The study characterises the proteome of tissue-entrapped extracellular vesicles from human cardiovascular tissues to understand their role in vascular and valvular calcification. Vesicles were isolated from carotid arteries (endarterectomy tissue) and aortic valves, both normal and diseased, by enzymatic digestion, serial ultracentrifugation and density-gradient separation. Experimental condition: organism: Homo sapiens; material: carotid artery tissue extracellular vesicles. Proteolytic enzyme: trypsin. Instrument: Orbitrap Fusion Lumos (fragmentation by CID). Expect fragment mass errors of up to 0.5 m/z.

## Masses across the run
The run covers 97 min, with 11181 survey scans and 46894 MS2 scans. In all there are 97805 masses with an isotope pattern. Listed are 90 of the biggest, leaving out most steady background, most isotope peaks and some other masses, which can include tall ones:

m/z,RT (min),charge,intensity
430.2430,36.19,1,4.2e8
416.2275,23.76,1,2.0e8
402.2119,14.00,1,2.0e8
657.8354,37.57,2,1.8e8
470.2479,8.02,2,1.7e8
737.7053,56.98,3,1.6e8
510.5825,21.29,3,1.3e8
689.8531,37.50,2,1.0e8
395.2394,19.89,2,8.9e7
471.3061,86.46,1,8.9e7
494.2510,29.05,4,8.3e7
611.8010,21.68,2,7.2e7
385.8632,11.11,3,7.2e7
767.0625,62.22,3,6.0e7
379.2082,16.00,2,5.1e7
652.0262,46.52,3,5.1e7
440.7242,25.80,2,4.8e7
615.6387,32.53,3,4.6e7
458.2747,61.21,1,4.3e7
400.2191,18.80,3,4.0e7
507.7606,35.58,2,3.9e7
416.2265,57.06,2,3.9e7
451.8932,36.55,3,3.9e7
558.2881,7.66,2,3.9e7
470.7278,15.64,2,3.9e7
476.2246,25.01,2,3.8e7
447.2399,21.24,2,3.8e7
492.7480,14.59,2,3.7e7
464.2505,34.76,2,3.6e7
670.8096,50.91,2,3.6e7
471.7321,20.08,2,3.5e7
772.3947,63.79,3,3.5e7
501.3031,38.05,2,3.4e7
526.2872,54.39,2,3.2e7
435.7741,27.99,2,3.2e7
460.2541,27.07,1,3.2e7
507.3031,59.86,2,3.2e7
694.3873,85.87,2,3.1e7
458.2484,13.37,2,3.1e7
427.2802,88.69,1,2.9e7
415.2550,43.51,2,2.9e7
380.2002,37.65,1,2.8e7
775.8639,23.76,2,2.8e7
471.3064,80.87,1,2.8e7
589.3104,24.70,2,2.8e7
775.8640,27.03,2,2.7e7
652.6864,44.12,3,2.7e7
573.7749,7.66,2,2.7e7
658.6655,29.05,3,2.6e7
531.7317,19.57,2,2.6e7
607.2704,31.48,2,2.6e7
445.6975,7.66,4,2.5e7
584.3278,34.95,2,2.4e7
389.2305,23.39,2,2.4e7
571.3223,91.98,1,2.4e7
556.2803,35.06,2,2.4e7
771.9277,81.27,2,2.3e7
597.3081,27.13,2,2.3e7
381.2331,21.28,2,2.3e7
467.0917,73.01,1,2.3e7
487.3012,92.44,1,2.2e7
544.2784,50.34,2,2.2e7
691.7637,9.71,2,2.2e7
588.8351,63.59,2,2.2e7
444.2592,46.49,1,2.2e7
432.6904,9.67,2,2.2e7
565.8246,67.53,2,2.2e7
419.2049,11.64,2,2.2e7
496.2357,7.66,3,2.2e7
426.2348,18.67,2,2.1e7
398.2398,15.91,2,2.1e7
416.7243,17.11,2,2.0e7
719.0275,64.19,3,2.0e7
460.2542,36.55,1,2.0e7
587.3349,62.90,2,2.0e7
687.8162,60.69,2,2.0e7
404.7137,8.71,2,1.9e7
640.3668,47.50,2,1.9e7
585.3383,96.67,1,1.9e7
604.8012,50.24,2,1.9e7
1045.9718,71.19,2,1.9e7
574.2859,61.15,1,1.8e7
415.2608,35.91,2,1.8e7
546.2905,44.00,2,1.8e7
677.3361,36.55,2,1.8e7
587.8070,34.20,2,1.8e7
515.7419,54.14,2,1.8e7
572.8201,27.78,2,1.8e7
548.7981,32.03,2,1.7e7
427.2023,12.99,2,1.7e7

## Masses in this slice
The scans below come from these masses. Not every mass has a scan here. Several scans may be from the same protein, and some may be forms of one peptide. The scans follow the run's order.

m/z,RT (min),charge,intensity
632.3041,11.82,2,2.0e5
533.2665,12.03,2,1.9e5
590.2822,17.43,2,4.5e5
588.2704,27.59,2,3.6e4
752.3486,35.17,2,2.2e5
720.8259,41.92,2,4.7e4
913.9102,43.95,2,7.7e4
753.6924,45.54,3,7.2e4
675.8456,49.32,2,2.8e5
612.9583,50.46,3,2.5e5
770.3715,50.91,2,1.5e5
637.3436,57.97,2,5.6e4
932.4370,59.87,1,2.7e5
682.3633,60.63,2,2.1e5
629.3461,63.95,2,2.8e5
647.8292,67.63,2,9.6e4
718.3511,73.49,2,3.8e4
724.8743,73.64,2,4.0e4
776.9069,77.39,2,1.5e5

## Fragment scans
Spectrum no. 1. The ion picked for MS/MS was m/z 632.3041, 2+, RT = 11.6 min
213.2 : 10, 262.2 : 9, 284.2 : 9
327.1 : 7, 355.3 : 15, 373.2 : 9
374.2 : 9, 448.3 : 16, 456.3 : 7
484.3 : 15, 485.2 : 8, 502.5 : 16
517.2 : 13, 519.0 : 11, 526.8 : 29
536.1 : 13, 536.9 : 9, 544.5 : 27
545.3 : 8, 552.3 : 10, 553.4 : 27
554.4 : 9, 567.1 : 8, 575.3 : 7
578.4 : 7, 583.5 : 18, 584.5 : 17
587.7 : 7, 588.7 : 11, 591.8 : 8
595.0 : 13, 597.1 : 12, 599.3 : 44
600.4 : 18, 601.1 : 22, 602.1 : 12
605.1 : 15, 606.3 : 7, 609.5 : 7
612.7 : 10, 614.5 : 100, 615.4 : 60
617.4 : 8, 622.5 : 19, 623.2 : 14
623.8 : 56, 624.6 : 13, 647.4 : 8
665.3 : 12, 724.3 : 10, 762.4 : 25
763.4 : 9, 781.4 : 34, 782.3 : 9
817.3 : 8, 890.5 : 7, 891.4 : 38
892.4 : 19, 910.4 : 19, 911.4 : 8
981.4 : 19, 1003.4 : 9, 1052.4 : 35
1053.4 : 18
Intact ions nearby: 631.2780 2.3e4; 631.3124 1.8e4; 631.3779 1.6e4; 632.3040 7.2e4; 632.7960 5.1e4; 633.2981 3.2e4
Suggested sequence: ASTIEM[Oxidation]P[Oxidation]QQAR, 0.60; anything else, 0.40
Protein: Phospholamban (PLN, P26678), if the peptide is right
Peaks accounted for:
* 615.4 = y5
* 623.8 = prec-H2O²⁺
* 891.4 = y7
* 553.4 = y9²⁺
* 762.4 = y6 or b7
* 892.4 = y7 M+1
* 484.3 = b5-H2O or y4-H2O
* 355.3 = b4-H2O
* 597.1 = y10²⁺
* 374.2 = y3
* 373.2 = b4
* 890.5 = b8

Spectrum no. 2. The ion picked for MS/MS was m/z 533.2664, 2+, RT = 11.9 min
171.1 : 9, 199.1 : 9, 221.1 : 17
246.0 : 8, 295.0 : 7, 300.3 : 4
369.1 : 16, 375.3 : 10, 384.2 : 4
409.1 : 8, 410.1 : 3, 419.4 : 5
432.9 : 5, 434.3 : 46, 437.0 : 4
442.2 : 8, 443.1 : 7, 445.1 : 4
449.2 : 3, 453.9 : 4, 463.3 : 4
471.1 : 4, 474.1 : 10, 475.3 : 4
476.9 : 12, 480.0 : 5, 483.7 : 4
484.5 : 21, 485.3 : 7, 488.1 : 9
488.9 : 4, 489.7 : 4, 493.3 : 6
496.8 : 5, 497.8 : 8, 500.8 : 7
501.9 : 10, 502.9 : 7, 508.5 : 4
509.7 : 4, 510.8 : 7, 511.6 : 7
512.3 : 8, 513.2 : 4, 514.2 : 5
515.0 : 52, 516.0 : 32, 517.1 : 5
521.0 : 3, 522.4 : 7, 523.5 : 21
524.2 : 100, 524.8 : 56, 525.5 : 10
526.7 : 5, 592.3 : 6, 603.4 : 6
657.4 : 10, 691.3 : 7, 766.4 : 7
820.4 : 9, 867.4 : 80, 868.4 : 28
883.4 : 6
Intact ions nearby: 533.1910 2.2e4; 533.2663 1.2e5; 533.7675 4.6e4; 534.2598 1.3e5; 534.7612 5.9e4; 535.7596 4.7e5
Suggested sequence: VVTM[Dioxidation]EVEAR, 0.90
Protein: Copine-1 (CPNE1, Q99829)
Peaks accounted for:
* 524.2 = prec-H2O²⁺
* 867.4 = y7
* 434.3 = y7²⁺
* 868.4 = y7 M+1
* 474.1 = y4
* 375.3 = y3
* 199.1 = b2
* 171.1 = a2
* 820.4 = b7
* 246.0 = y2
* 766.4 = y6
* 691.3 = b6
* 603.4 = y5
* 592.3 = b5
* 463.3 = b4
* 445.1 = b4-H2O
* 300.3 = b3
* 475.3 = y4 M+1

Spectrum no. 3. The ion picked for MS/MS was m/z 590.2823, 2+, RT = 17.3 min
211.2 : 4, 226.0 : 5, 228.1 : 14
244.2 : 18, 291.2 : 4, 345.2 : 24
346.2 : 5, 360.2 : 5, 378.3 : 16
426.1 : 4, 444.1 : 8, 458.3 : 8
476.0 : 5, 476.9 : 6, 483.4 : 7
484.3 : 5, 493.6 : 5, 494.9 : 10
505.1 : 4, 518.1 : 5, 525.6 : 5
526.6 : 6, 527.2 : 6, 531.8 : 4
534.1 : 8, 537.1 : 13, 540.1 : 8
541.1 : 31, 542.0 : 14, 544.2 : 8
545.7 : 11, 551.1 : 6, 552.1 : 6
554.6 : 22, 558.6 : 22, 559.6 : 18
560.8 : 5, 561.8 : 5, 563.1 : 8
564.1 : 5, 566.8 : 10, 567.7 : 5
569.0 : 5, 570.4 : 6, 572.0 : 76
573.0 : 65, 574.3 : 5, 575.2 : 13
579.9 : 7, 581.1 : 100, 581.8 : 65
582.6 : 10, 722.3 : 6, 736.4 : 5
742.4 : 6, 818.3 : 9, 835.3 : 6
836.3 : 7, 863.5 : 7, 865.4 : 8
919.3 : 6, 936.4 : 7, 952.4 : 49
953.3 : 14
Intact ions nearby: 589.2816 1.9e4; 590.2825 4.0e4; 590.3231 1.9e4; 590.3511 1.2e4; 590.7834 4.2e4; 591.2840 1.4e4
Suggested sequence: LNSEM[Dioxidation]DITPK, 0.85; anything else, 0.15
Protein: Myoferlin (MYOF, Q9NZM1)
Peaks accounted for:
* 581.1 = prec-H2O²⁺
* 952.4 = y8
* 345.2 = y3
* 244.2 = y2
* 228.1 = b2
* 953.3 = y8 M+1
* 818.3 = b7-NH3
* 458.3 = y4
* 444.1 = b4
* 865.4 = y7
* 936.4 = b8
* 835.3 = b7
* 722.3 = b6
* 919.3 = b8-NH3
* 736.4 = y6
* 426.1 = b4-H2O
* 211.2 = b2-NH3

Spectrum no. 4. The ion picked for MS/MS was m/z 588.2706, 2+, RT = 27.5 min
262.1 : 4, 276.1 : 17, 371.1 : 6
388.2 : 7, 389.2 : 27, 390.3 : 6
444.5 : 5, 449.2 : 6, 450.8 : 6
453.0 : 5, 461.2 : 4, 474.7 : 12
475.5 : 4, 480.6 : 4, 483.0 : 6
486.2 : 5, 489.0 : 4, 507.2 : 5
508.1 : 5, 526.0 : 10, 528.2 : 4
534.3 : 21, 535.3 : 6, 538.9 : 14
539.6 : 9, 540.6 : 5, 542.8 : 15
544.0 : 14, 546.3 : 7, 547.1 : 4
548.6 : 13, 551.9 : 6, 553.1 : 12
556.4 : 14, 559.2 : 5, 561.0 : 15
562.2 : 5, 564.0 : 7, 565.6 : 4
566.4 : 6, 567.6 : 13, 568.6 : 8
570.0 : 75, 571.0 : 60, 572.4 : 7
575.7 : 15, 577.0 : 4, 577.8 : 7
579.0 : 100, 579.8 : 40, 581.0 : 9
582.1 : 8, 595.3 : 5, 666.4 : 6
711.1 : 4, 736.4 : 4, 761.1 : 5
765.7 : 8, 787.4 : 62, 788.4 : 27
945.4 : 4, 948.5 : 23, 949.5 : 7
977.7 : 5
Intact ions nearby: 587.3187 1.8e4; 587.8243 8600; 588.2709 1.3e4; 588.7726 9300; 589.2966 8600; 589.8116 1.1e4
Suggested sequence: GW[Dioxidation]IPGNEENK, 0.85; anything else, 0.15
Protein: Myoferlin (MYOF, Q9NZM1)
Peaks accounted for:
* 579.0 = prec-H2O²⁺
* 787.4 = y7
* 389.2 = b3
* 788.4 = y7 M+1
* 276.1 = b2
* 371.1 = b3-H2O
* 486.2 = b4

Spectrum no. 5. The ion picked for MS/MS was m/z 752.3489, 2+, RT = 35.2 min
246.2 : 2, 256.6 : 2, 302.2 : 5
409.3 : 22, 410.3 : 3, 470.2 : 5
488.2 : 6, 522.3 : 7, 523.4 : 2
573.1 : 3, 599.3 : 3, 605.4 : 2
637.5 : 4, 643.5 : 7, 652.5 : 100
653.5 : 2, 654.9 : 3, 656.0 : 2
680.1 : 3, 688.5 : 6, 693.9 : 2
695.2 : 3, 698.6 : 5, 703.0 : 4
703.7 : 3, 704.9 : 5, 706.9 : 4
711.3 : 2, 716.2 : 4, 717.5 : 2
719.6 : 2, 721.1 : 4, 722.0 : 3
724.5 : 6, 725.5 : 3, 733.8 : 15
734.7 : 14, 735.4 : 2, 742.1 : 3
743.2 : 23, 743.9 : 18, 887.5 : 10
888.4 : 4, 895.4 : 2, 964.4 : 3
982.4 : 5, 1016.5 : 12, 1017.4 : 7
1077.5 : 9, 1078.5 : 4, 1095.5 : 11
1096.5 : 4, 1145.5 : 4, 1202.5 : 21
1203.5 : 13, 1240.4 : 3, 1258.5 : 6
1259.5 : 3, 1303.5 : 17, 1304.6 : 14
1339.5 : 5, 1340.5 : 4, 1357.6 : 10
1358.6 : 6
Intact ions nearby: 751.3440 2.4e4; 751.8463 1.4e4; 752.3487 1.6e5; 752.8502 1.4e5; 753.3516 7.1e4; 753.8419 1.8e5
Suggested sequence: SITGEEM[Dioxidation]SDIYVK, 0.90
Protein: Myoferlin (MYOF, Q9NZM1)
Peaks accounted for:
* 652.5 = y11²⁺
* 743.2 = prec-H2O²⁺
* 409.3 = y3
* 1202.5 = y10
* 1303.5 = y11
* 1304.6 = y11 M+1
* 1203.5 = y10 M+1
* 1016.5 = y8
* 1095.5 = b10
* 1357.6 = b12
* 887.5 = y7
* 1077.5 = b10-H2O
* 522.3 = y4
* 1017.4 = y8 M+1
* 724.5 = y6
* 1358.6 = b12 M+1
* 1258.5 = b11
* 488.2 = b5
* 302.2 = b3
* 1339.5 = b12-H2O
* 982.4 = b9
* 470.2 = b5-H2O
* 888.4 = y7 M+1
* 1145.5 = y9
* 1340.5 = b12-H2O M+1
* 1078.5 = b10-H2O M+1
* 1096.5 = b10 M+1
* 1259.5 = b11 M+1
* 964.4 = b9-H2O
* 410.3 = y3 M+1
* 599.3 = b6-H2O
* 725.5 = y6 M+1
* 523.4 = y4 M+1
* 246.2 = y2

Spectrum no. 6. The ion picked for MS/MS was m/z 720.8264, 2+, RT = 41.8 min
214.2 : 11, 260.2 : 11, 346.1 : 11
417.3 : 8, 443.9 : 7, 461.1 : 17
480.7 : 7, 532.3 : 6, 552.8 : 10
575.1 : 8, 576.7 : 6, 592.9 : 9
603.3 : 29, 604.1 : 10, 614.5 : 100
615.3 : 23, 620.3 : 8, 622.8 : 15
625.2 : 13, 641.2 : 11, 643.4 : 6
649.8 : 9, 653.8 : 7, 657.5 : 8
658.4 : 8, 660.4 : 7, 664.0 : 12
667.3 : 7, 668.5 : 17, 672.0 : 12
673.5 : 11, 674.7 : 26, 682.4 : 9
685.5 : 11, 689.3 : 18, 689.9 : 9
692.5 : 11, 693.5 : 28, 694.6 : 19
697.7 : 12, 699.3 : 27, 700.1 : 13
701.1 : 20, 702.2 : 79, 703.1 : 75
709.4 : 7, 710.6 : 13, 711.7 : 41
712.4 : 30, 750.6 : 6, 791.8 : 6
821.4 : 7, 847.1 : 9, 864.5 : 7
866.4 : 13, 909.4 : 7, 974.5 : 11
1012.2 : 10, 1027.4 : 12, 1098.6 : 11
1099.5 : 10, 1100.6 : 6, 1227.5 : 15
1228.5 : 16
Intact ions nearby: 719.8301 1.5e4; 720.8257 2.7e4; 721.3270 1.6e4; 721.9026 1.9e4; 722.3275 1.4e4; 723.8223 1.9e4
Suggested sequence: NVEAM[Dioxidation]NFADIER, 0.90
Protein: Dihydrolipoyllysine-residue succinyltransferase component of 2-oxoglutarate dehydrogenase complex, mitochondrial (DLST, P36957)
Peaks accounted for:
* 614.5 = y10²⁺
* 711.7 = prec-H2O²⁺
* 603.3 = y5
* 1227.5 = y10
* 1027.4 = y8
* 664.0 = y11²⁺
* 214.2 = b2
* 1098.6 = y9
* 604.1 = y5 M+1
* 417.3 = y3
* 821.4 = b7-NH3
* 864.5 = y7
* 909.4 = b8
* 750.6 = y6
* 532.3 = y4

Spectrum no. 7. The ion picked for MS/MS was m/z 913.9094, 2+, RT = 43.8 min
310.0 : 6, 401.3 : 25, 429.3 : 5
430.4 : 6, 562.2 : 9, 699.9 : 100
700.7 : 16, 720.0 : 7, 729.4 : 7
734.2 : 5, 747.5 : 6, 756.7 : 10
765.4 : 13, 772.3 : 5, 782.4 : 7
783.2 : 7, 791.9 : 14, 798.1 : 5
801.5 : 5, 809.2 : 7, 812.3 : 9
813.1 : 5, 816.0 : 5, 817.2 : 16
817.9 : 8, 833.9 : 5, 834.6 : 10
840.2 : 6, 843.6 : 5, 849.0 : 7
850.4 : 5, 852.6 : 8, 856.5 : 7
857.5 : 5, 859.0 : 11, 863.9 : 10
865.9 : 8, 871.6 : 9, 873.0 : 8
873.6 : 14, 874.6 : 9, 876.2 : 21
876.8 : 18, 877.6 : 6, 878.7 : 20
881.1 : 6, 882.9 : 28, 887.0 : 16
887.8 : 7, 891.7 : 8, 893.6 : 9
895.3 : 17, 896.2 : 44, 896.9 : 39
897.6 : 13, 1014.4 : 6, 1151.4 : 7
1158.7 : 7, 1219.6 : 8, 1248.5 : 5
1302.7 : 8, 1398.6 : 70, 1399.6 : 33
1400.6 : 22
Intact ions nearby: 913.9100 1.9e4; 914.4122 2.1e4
Suggested sequence: AEDIPQM[Dioxidation]DDAFSQTVK, 0.40; anything else, 0.60
Protein: Myoferlin (MYOF, Q9NZM1), if the peptide is right
Peaks accounted for:
* 699.9 = y12²⁺
* 1398.6 = y12
* 1399.6 = y12 M+1
* 401.3 = a4
* 878.7 = y15²⁺
* 895.3 = y8
* 817.2 = b7
* 756.7 = y13²⁺
* 562.2 = y5
* 1248.5 = b11-NH3
* 429.3 = b4

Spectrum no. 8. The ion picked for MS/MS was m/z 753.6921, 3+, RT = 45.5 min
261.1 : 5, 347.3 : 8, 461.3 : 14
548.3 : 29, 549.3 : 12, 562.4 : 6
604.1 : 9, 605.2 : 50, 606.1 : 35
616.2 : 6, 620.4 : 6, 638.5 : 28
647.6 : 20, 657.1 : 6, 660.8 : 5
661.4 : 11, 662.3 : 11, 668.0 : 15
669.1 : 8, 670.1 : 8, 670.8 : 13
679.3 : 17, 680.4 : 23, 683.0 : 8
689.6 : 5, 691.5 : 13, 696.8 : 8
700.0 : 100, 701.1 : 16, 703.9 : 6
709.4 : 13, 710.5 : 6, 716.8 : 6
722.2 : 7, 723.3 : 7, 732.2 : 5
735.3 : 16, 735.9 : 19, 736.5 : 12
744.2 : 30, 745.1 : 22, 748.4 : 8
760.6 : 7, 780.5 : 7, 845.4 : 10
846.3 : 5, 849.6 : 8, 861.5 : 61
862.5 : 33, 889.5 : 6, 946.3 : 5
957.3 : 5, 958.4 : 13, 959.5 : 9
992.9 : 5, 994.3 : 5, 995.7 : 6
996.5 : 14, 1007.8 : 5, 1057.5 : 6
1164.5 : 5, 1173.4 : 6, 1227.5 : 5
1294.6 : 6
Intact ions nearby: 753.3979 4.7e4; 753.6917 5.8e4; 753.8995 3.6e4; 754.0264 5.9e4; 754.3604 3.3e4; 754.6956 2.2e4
Suggested sequence: IYRAEDIPQM[Dioxidation]DDAFSQTVK, 0.90
Protein: Myoferlin (MYOF, Q9NZM1)
Peaks accounted for:
* 700.0 = y12²⁺
* 861.5 = b7
* 862.5 = b7 M+1
* 958.4 = b8
* 709.4 = y6
* 959.5 = b8 M+1
* 849.6 = b14²⁺
* 683.0 = b11²⁺
* 748.4 = b6
* 347.3 = y3
* 780.5 = y7
* 562.4 = y5
* 1173.4 = y10
* 710.5 = y6 M+1
* 1007.8 = b17²⁺
* 957.3 = b16²⁺

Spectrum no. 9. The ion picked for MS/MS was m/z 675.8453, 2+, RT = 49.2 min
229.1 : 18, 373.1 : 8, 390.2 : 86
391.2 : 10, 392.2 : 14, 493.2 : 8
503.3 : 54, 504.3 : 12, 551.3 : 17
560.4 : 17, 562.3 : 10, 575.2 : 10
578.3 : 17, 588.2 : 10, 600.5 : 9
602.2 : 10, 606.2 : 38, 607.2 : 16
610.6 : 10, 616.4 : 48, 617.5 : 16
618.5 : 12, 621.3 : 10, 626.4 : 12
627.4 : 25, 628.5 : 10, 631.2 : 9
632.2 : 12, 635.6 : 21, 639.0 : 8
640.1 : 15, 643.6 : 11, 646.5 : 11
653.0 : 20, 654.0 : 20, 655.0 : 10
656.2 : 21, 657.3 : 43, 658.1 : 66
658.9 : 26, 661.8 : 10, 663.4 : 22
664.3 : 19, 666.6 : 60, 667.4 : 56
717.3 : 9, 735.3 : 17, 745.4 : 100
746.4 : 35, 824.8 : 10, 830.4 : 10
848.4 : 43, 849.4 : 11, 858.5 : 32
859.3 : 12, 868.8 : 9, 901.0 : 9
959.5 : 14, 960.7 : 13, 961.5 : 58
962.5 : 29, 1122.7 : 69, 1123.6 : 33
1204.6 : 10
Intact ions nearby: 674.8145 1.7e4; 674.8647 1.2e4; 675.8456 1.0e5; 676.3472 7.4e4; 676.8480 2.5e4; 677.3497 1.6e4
Suggested sequence: VEM[Dioxidation]TLEILNEK, 0.90
Protein: Myoferlin (MYOF, Q9NZM1)
Peaks accounted for:
* 745.4 = y6
* 390.2 = y3
* 1122.7 = y9
* 666.6 = prec-H2O²⁺
* 961.5 = b8
* 503.3 = y4
* 616.4 = y5
* 848.4 = b7
* 606.2 = b5
* 746.4 = y6 M+1
* 1123.6 = y9 M+1
* 858.5 = y7
* 962.5 = b8 M+1
* 229.1 = b2
* 735.3 = b6
* 578.3 = a5
* 617.5 = y5 M+1
* 607.2 = b5 M+1
* 959.5 = y8
* 392.2 = b3
* 626.4 = y10²⁺
* 859.3 = y7 M+1
* 504.3 = y4 M+1
* 849.4 = b7 M+1
* 1204.6 = b10
* 391.2 = y3 M+1
* 830.4 = b7-H2O
* 717.3 = b6-H2O
* 493.2 = b4

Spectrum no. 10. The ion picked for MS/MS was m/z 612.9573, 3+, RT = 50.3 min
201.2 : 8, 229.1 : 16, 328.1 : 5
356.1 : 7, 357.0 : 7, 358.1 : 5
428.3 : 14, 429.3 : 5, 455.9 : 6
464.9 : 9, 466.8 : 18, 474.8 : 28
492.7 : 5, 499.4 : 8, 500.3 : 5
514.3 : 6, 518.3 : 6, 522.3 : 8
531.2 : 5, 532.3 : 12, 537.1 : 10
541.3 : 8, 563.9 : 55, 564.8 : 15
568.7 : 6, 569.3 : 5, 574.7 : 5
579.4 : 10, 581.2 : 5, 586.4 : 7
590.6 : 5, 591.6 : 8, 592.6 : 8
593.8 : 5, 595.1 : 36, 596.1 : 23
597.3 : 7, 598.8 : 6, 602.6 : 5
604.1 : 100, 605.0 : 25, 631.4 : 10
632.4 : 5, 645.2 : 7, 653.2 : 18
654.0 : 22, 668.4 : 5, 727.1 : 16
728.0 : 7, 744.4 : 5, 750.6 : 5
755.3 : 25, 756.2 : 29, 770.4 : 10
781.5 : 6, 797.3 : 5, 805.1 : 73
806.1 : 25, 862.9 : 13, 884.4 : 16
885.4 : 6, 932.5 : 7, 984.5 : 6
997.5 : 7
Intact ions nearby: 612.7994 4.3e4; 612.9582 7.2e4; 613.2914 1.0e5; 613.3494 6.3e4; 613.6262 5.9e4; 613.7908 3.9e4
Suggested sequence: IDVGFVYDEP[Oxidation]GHAVM[Oxidation]R, 0.55; IDVGFVYDEPGH[Oxidation]AVM[Oxidation]R, 0.15; IDVGFVYDEP[Oxidation]GH[Oxidation]AVMR, 0.05; anything else, 0.25
Positional isomers that this scan does not fully resolve.
Protein: Myoferlin (MYOF, Q9NZM1), if the peptide is right
Peaks accounted for, taking the likeliest candidate:
* 604.1 = y10²⁺
* 805.1 = y14²⁺
* 755.3 = y13²⁺
* 653.2 = y11²⁺
* 229.1 = b2
* 727.1 = y12²⁺
* 862.9 = y15²⁺
* 532.3 = b5
* 631.4 = b6
* 537.1 = y14³⁺
* 464.9 = y8²⁺
* 201.2 = a2
* 522.3 = y9²⁺
* 781.5 = y7-H2O
* 668.4 = y6-H2O
* 632.4 = b6 M+1
* 328.1 = b3

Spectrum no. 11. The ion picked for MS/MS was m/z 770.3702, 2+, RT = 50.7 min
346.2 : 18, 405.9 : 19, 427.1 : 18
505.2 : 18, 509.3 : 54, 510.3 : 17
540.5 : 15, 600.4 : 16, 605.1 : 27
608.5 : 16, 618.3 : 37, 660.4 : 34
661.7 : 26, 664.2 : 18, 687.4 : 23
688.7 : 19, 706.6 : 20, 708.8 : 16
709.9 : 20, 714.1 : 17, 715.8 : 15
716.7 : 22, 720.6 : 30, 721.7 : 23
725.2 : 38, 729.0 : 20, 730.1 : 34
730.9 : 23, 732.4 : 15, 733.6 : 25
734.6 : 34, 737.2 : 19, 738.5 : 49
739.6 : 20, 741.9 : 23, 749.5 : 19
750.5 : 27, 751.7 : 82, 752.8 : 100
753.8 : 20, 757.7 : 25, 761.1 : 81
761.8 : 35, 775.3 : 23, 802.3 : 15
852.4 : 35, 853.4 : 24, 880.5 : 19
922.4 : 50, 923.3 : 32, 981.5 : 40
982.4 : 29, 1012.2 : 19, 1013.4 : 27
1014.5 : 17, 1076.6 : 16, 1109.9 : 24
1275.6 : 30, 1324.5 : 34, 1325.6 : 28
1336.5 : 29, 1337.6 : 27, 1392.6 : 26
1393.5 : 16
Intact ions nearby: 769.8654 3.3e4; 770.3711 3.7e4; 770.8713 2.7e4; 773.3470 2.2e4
Suggested sequence: VIM[Dioxidation]ELFDNDQVGK, 0.90
Protein: Myoferlin (MYOF, Q9NZM1)
Peaks accounted for:
* 761.1 = prec-H2O²⁺
* 922.4 = y8
* 618.3 = b5
* 660.4 = y6
* 923.3 = y8 M+1
* 1336.5 = b11
* 1337.6 = b11 M+1
* 775.3 = y7
* 880.5 = b7
* 505.2 = b4
* 664.2 = y11²⁺
* 600.4 = b5-H2O

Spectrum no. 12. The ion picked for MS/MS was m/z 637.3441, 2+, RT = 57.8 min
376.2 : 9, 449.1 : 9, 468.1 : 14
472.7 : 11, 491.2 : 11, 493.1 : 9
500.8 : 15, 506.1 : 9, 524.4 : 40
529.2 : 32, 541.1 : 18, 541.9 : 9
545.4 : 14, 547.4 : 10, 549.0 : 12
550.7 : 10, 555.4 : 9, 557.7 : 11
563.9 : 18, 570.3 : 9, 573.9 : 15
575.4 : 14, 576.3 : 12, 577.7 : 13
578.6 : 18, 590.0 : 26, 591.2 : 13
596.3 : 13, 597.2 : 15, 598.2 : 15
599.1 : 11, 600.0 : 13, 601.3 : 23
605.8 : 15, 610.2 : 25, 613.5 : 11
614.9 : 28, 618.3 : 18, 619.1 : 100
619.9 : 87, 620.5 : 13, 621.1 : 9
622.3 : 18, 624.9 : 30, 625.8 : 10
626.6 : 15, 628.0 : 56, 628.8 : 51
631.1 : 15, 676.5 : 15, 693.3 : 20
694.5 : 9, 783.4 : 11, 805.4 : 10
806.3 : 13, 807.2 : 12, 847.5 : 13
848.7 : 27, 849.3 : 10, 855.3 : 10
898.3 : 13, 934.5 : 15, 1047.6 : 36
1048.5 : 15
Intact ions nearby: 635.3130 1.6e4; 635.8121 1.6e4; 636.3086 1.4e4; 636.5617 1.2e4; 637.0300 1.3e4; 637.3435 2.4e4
Suggested sequence: LIIQIW[Oxidation]DNDK, 0.75; anything else, 0.25
Protein: Myoferlin (MYOF, Q9NZM1), if the peptide is right
Peaks accounted for:
* 628.0 = prec-H2O²⁺
* 524.4 = y8²⁺
* 1047.6 = y8
* 693.3 = y5
* 934.5 = y7
* 1048.5 = y8 M+1
* 806.3 = y6
* 491.2 = y4
* 783.4 = b6
* 376.2 = y3

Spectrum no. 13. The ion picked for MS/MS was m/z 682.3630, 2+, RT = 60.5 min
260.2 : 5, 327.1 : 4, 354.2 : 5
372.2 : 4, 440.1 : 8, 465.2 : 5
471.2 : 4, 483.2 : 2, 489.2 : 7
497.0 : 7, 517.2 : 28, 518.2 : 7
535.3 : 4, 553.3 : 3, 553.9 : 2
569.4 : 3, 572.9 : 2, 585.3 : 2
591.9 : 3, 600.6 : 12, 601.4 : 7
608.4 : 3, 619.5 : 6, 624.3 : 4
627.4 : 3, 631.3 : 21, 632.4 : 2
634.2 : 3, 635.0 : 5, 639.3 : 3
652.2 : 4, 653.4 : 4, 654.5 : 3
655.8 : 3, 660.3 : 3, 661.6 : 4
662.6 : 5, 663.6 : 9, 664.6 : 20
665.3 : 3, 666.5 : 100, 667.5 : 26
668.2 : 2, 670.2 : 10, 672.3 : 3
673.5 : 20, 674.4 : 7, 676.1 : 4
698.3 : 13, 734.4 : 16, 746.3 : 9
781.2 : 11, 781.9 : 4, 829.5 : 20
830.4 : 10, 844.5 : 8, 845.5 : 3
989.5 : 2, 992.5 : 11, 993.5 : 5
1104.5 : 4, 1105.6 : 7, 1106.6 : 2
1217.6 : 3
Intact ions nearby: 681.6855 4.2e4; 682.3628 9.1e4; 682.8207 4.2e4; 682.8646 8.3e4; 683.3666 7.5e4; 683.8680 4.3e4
Suggested sequence: EELYM[Dioxidation]PPLVIK, 0.90
Protein: Myoferlin (MYOF, Q9NZM1)
Peaks accounted for:
* 666.5 = y6
* 517.2 = b4-H2O
* 667.5 = y6 M+1
* 829.5 = y7
* 673.5 = prec-H2O²⁺
* 698.3 = b5
* 992.5 = y8
* 830.4 = y7 M+1
* 670.2 = a5
* 1105.6 = y9
* 260.2 = y2
* 354.2 = b3-H2O
* 993.5 = y8 M+1
* 372.2 = b3
* 535.3 = b4
* 1104.5 = b9
* 553.3 = y9²⁺
* 569.4 = y5
* 1106.6 = y9 M+1

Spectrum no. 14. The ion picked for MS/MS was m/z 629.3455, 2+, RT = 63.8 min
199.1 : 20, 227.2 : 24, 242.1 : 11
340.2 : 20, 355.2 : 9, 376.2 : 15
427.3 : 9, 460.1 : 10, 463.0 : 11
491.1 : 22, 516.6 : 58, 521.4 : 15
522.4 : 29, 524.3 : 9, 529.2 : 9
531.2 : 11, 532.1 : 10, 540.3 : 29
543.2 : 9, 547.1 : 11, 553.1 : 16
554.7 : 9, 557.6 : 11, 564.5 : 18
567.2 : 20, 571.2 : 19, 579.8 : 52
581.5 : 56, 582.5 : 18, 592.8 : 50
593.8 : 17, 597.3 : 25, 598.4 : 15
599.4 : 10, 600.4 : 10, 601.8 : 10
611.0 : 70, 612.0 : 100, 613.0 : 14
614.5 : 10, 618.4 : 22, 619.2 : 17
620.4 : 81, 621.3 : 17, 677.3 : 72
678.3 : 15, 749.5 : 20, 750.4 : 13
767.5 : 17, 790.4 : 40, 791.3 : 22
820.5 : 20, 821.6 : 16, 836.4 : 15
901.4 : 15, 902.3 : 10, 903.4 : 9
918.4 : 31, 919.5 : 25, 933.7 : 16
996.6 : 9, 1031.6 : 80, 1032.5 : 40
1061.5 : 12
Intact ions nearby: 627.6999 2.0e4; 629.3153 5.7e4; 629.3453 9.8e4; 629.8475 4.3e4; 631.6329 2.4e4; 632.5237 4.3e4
Suggested sequence: LIIQIWDNDK, 0.99
Protein: Myoferlin (MYOF, Q9NZM1)
Peaks accounted for:
* 620.4 = prec-H2O²⁺
* 1031.6 = y8
* 677.3 = y5
* 516.6 = y8²⁺
* 581.5 = b5
* 1032.5 = y8 M+1
* 790.4 = y6
* 918.4 = y7
* 227.2 = b2
* 791.3 = y6 M+1
* 491.1 = y4
* 340.2 = b3
* 199.1 = a2
* 749.5 = b6-H2O
* 582.5 = b5 M+1
* 767.5 = b6
* 678.3 = y5 M+1
* 901.4 = y7-NH3
* 376.2 = y3
* 902.3 = y7-NH3 M+1
* 996.6 = b8

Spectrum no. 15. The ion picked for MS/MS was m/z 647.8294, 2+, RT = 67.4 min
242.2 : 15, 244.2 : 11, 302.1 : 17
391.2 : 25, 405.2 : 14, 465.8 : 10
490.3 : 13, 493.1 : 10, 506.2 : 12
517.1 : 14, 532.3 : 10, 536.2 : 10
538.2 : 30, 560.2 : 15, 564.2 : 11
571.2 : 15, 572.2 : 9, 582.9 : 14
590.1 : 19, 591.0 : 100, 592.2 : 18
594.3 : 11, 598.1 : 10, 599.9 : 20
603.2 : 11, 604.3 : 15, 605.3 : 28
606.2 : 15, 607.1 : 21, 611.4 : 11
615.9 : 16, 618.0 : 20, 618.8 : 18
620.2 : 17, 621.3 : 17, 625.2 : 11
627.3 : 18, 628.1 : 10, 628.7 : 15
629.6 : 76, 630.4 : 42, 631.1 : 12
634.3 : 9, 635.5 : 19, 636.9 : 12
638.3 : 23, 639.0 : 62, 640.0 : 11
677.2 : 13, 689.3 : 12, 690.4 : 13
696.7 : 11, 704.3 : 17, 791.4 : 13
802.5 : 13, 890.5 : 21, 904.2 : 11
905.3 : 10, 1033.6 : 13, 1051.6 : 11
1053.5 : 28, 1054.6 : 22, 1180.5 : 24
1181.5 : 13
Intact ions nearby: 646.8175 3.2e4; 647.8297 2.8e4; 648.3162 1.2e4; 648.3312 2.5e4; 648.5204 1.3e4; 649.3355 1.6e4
Suggested sequence: LQM[Dioxidation]WVDVFPK, 0.90
Protein: Myoferlin (MYOF, Q9NZM1)
Peaks accounted for:
* 591.0 = b4 or y9²⁺
* 639.0 = prec-H2O²⁺
* 605.3 = y5
* 1053.5 = y8
* 391.2 = y3
* 1054.6 = y8 M+1
* 890.5 = y7
* 704.3 = y6
* 242.2 = b2
* 405.2 = b3
* 490.3 = y4
* 690.4 = b5
* 244.2 = y2
* 1051.6 = b8

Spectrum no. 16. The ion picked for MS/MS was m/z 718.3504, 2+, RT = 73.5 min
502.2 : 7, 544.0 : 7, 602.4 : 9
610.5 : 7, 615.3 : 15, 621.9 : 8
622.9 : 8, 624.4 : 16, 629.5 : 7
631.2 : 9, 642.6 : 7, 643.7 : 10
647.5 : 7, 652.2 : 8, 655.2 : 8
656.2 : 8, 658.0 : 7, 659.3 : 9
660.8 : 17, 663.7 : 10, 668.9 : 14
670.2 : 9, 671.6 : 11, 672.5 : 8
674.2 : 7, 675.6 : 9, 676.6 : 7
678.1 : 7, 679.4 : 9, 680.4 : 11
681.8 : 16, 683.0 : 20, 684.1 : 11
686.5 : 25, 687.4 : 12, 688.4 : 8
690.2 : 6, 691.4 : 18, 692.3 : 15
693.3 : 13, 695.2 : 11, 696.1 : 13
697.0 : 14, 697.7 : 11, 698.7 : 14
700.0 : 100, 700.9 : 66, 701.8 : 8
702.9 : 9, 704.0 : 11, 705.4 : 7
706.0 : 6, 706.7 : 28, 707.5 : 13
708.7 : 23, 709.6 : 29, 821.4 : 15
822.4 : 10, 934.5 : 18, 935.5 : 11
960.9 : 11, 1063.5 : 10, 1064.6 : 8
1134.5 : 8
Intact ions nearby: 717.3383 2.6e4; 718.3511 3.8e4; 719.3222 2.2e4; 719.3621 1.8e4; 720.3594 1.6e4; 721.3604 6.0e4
Suggested sequence: STLAEIEDW[Oxidation]LDK, 0.35; anything else, 0.65
Protein: Myoferlin (MYOF, Q9NZM1), if the peptide is right
Peaks accounted for:
* 709.6 = prec-H2O²⁺
* 934.5 = y7
* 624.4 = y10²⁺
* 615.3 = b6
* 821.4 = y6
* 935.5 = y7 M+1
* 1063.5 = y8
* 822.4 = y6 M+1
* 1134.5 = y9
* 1064.6 = y8 M+1
* 502.2 = b5
* 674.2 = y5-H2O

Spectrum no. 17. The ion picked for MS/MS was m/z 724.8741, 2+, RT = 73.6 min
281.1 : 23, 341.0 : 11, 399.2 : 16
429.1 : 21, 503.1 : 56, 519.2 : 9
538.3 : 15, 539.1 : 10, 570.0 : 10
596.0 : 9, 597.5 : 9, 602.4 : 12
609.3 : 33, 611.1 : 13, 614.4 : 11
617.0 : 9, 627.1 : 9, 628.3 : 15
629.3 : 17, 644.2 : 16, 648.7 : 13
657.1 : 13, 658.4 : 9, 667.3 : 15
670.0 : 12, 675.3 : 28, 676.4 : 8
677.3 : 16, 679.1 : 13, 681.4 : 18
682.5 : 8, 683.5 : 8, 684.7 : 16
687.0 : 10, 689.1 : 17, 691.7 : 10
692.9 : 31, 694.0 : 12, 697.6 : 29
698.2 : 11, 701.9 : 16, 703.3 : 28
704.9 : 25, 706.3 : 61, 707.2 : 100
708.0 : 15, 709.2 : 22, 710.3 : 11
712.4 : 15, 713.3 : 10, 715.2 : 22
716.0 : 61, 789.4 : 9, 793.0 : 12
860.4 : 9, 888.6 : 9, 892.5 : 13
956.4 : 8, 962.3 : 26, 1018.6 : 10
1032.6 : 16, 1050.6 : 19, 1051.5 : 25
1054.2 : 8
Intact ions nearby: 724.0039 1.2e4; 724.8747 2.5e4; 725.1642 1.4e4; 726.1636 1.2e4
Suggested sequence: LDAVNTLLAM[Dioxidation]AER, 0.40; anything else, 0.60
Protein: Myoferlin (MYOF, Q9NZM1), if the peptide is right
Peaks accounted for:
* 716.0 = prec-H2O²⁺
* 609.3 = y5
* 1050.6 = y9
* 399.2 = b4
* 538.3 = y4
* 614.4 = b6

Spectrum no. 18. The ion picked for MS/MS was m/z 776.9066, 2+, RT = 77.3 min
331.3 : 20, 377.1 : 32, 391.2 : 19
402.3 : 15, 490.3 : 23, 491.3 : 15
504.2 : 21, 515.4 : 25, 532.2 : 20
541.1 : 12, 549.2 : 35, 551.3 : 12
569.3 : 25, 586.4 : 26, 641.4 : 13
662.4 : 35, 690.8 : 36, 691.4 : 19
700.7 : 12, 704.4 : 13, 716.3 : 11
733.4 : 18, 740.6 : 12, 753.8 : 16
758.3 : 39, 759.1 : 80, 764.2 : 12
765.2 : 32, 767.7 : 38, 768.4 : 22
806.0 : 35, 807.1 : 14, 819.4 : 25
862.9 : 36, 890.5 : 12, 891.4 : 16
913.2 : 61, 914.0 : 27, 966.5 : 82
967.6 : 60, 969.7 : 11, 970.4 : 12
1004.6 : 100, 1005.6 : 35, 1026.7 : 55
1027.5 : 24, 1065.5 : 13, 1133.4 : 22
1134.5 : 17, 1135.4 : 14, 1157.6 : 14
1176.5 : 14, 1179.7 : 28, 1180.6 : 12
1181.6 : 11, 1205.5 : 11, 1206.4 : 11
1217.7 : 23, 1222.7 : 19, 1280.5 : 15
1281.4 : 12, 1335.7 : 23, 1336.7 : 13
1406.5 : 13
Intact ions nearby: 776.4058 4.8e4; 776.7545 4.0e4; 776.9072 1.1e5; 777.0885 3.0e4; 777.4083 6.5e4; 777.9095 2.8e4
Suggested sequence: TAM[Dioxidation]NVNDLFLAIAK, 0.90
Protein: Ras-related protein Rab-5B (RAB5B, P61020)
Peaks accounted for:
* 1004.6 = y9
* 767.7 = prec-H2O²⁺
* 690.8 = y12²⁺
* 662.4 = y6
* 549.2 = b5
* 1005.6 = y9 M+1
* 515.4 = y5
* 1335.7 = b12
* 1217.7 = y11
* 532.2 = b5-NH3
* 331.3 = y3
* 1222.7 = b11
* 891.4 = b8
* 402.3 = y4
* 1336.7 = b12 M+1
* 890.5 = y8
* 1205.5 = b11-NH3

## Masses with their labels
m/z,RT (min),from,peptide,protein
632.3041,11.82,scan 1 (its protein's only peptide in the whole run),ASTIEM[Oxidation]P[Oxidation]QQAR (uncertain),"PLN, if the peptide is right (rests on one peptide)"
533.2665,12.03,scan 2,VVTM[Dioxidation]EVEAR,CPNE1
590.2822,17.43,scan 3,LNSEM[Dioxidation]DITPK,MYOF
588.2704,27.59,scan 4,GW[Dioxidation]IPGNEENK,MYOF
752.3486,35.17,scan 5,SITGEEM[Dioxidation]SDIYVK,MYOF
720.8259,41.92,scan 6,NVEAM[Dioxidation]NFADIER,DLST
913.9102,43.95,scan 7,AEDIPQM[Dioxidation]DDAFSQTVK (only a guess),"MYOF, if the peptide is right"
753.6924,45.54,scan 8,IYRAEDIPQM[Dioxidation]DDAFSQTVK,MYOF
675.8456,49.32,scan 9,VEM[Dioxidation]TLEILNEK,MYOF
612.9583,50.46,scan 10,IDVGFVYDEP[Oxidation]GHAVM[Oxidation]R (uncertain),"MYOF, if the peptide is right"
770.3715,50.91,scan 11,VIM[Dioxidation]ELFDNDQVGK,MYOF
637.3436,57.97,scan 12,LIIQIW[Oxidation]DNDK (uncertain),"MYOF, if the peptide is right"
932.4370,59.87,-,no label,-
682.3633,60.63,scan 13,EELYM[Dioxidation]PPLVIK,MYOF
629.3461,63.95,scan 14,LIIQIWDNDK,MYOF
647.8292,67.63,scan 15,LQM[Dioxidation]WVDVFPK,MYOF
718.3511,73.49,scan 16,STLAEIEDW[Oxidation]LDK (only a guess),"MYOF, if the peptide is right"
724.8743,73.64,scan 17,LDAVNTLLAM[Dioxidation]AER (only a guess),"MYOF, if the peptide is right"
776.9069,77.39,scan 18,TAM[Dioxidation]NVNDLFLAIAK,RAB5B

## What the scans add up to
- Scans 3, 4, 5, 8, 9, 11, 13, 14 and 15: 9 peptides of Myoferlin (MYOF, Q9NZM1). These scans cover residues 364-382, 1211-1223, 1238-1247, 1366-1376, 1760-1769, 1806-1828, 1883-1892 and 1966-1976 of its 2061 residues. Scans 7, 10, 12, 16 and 17 may belong here too.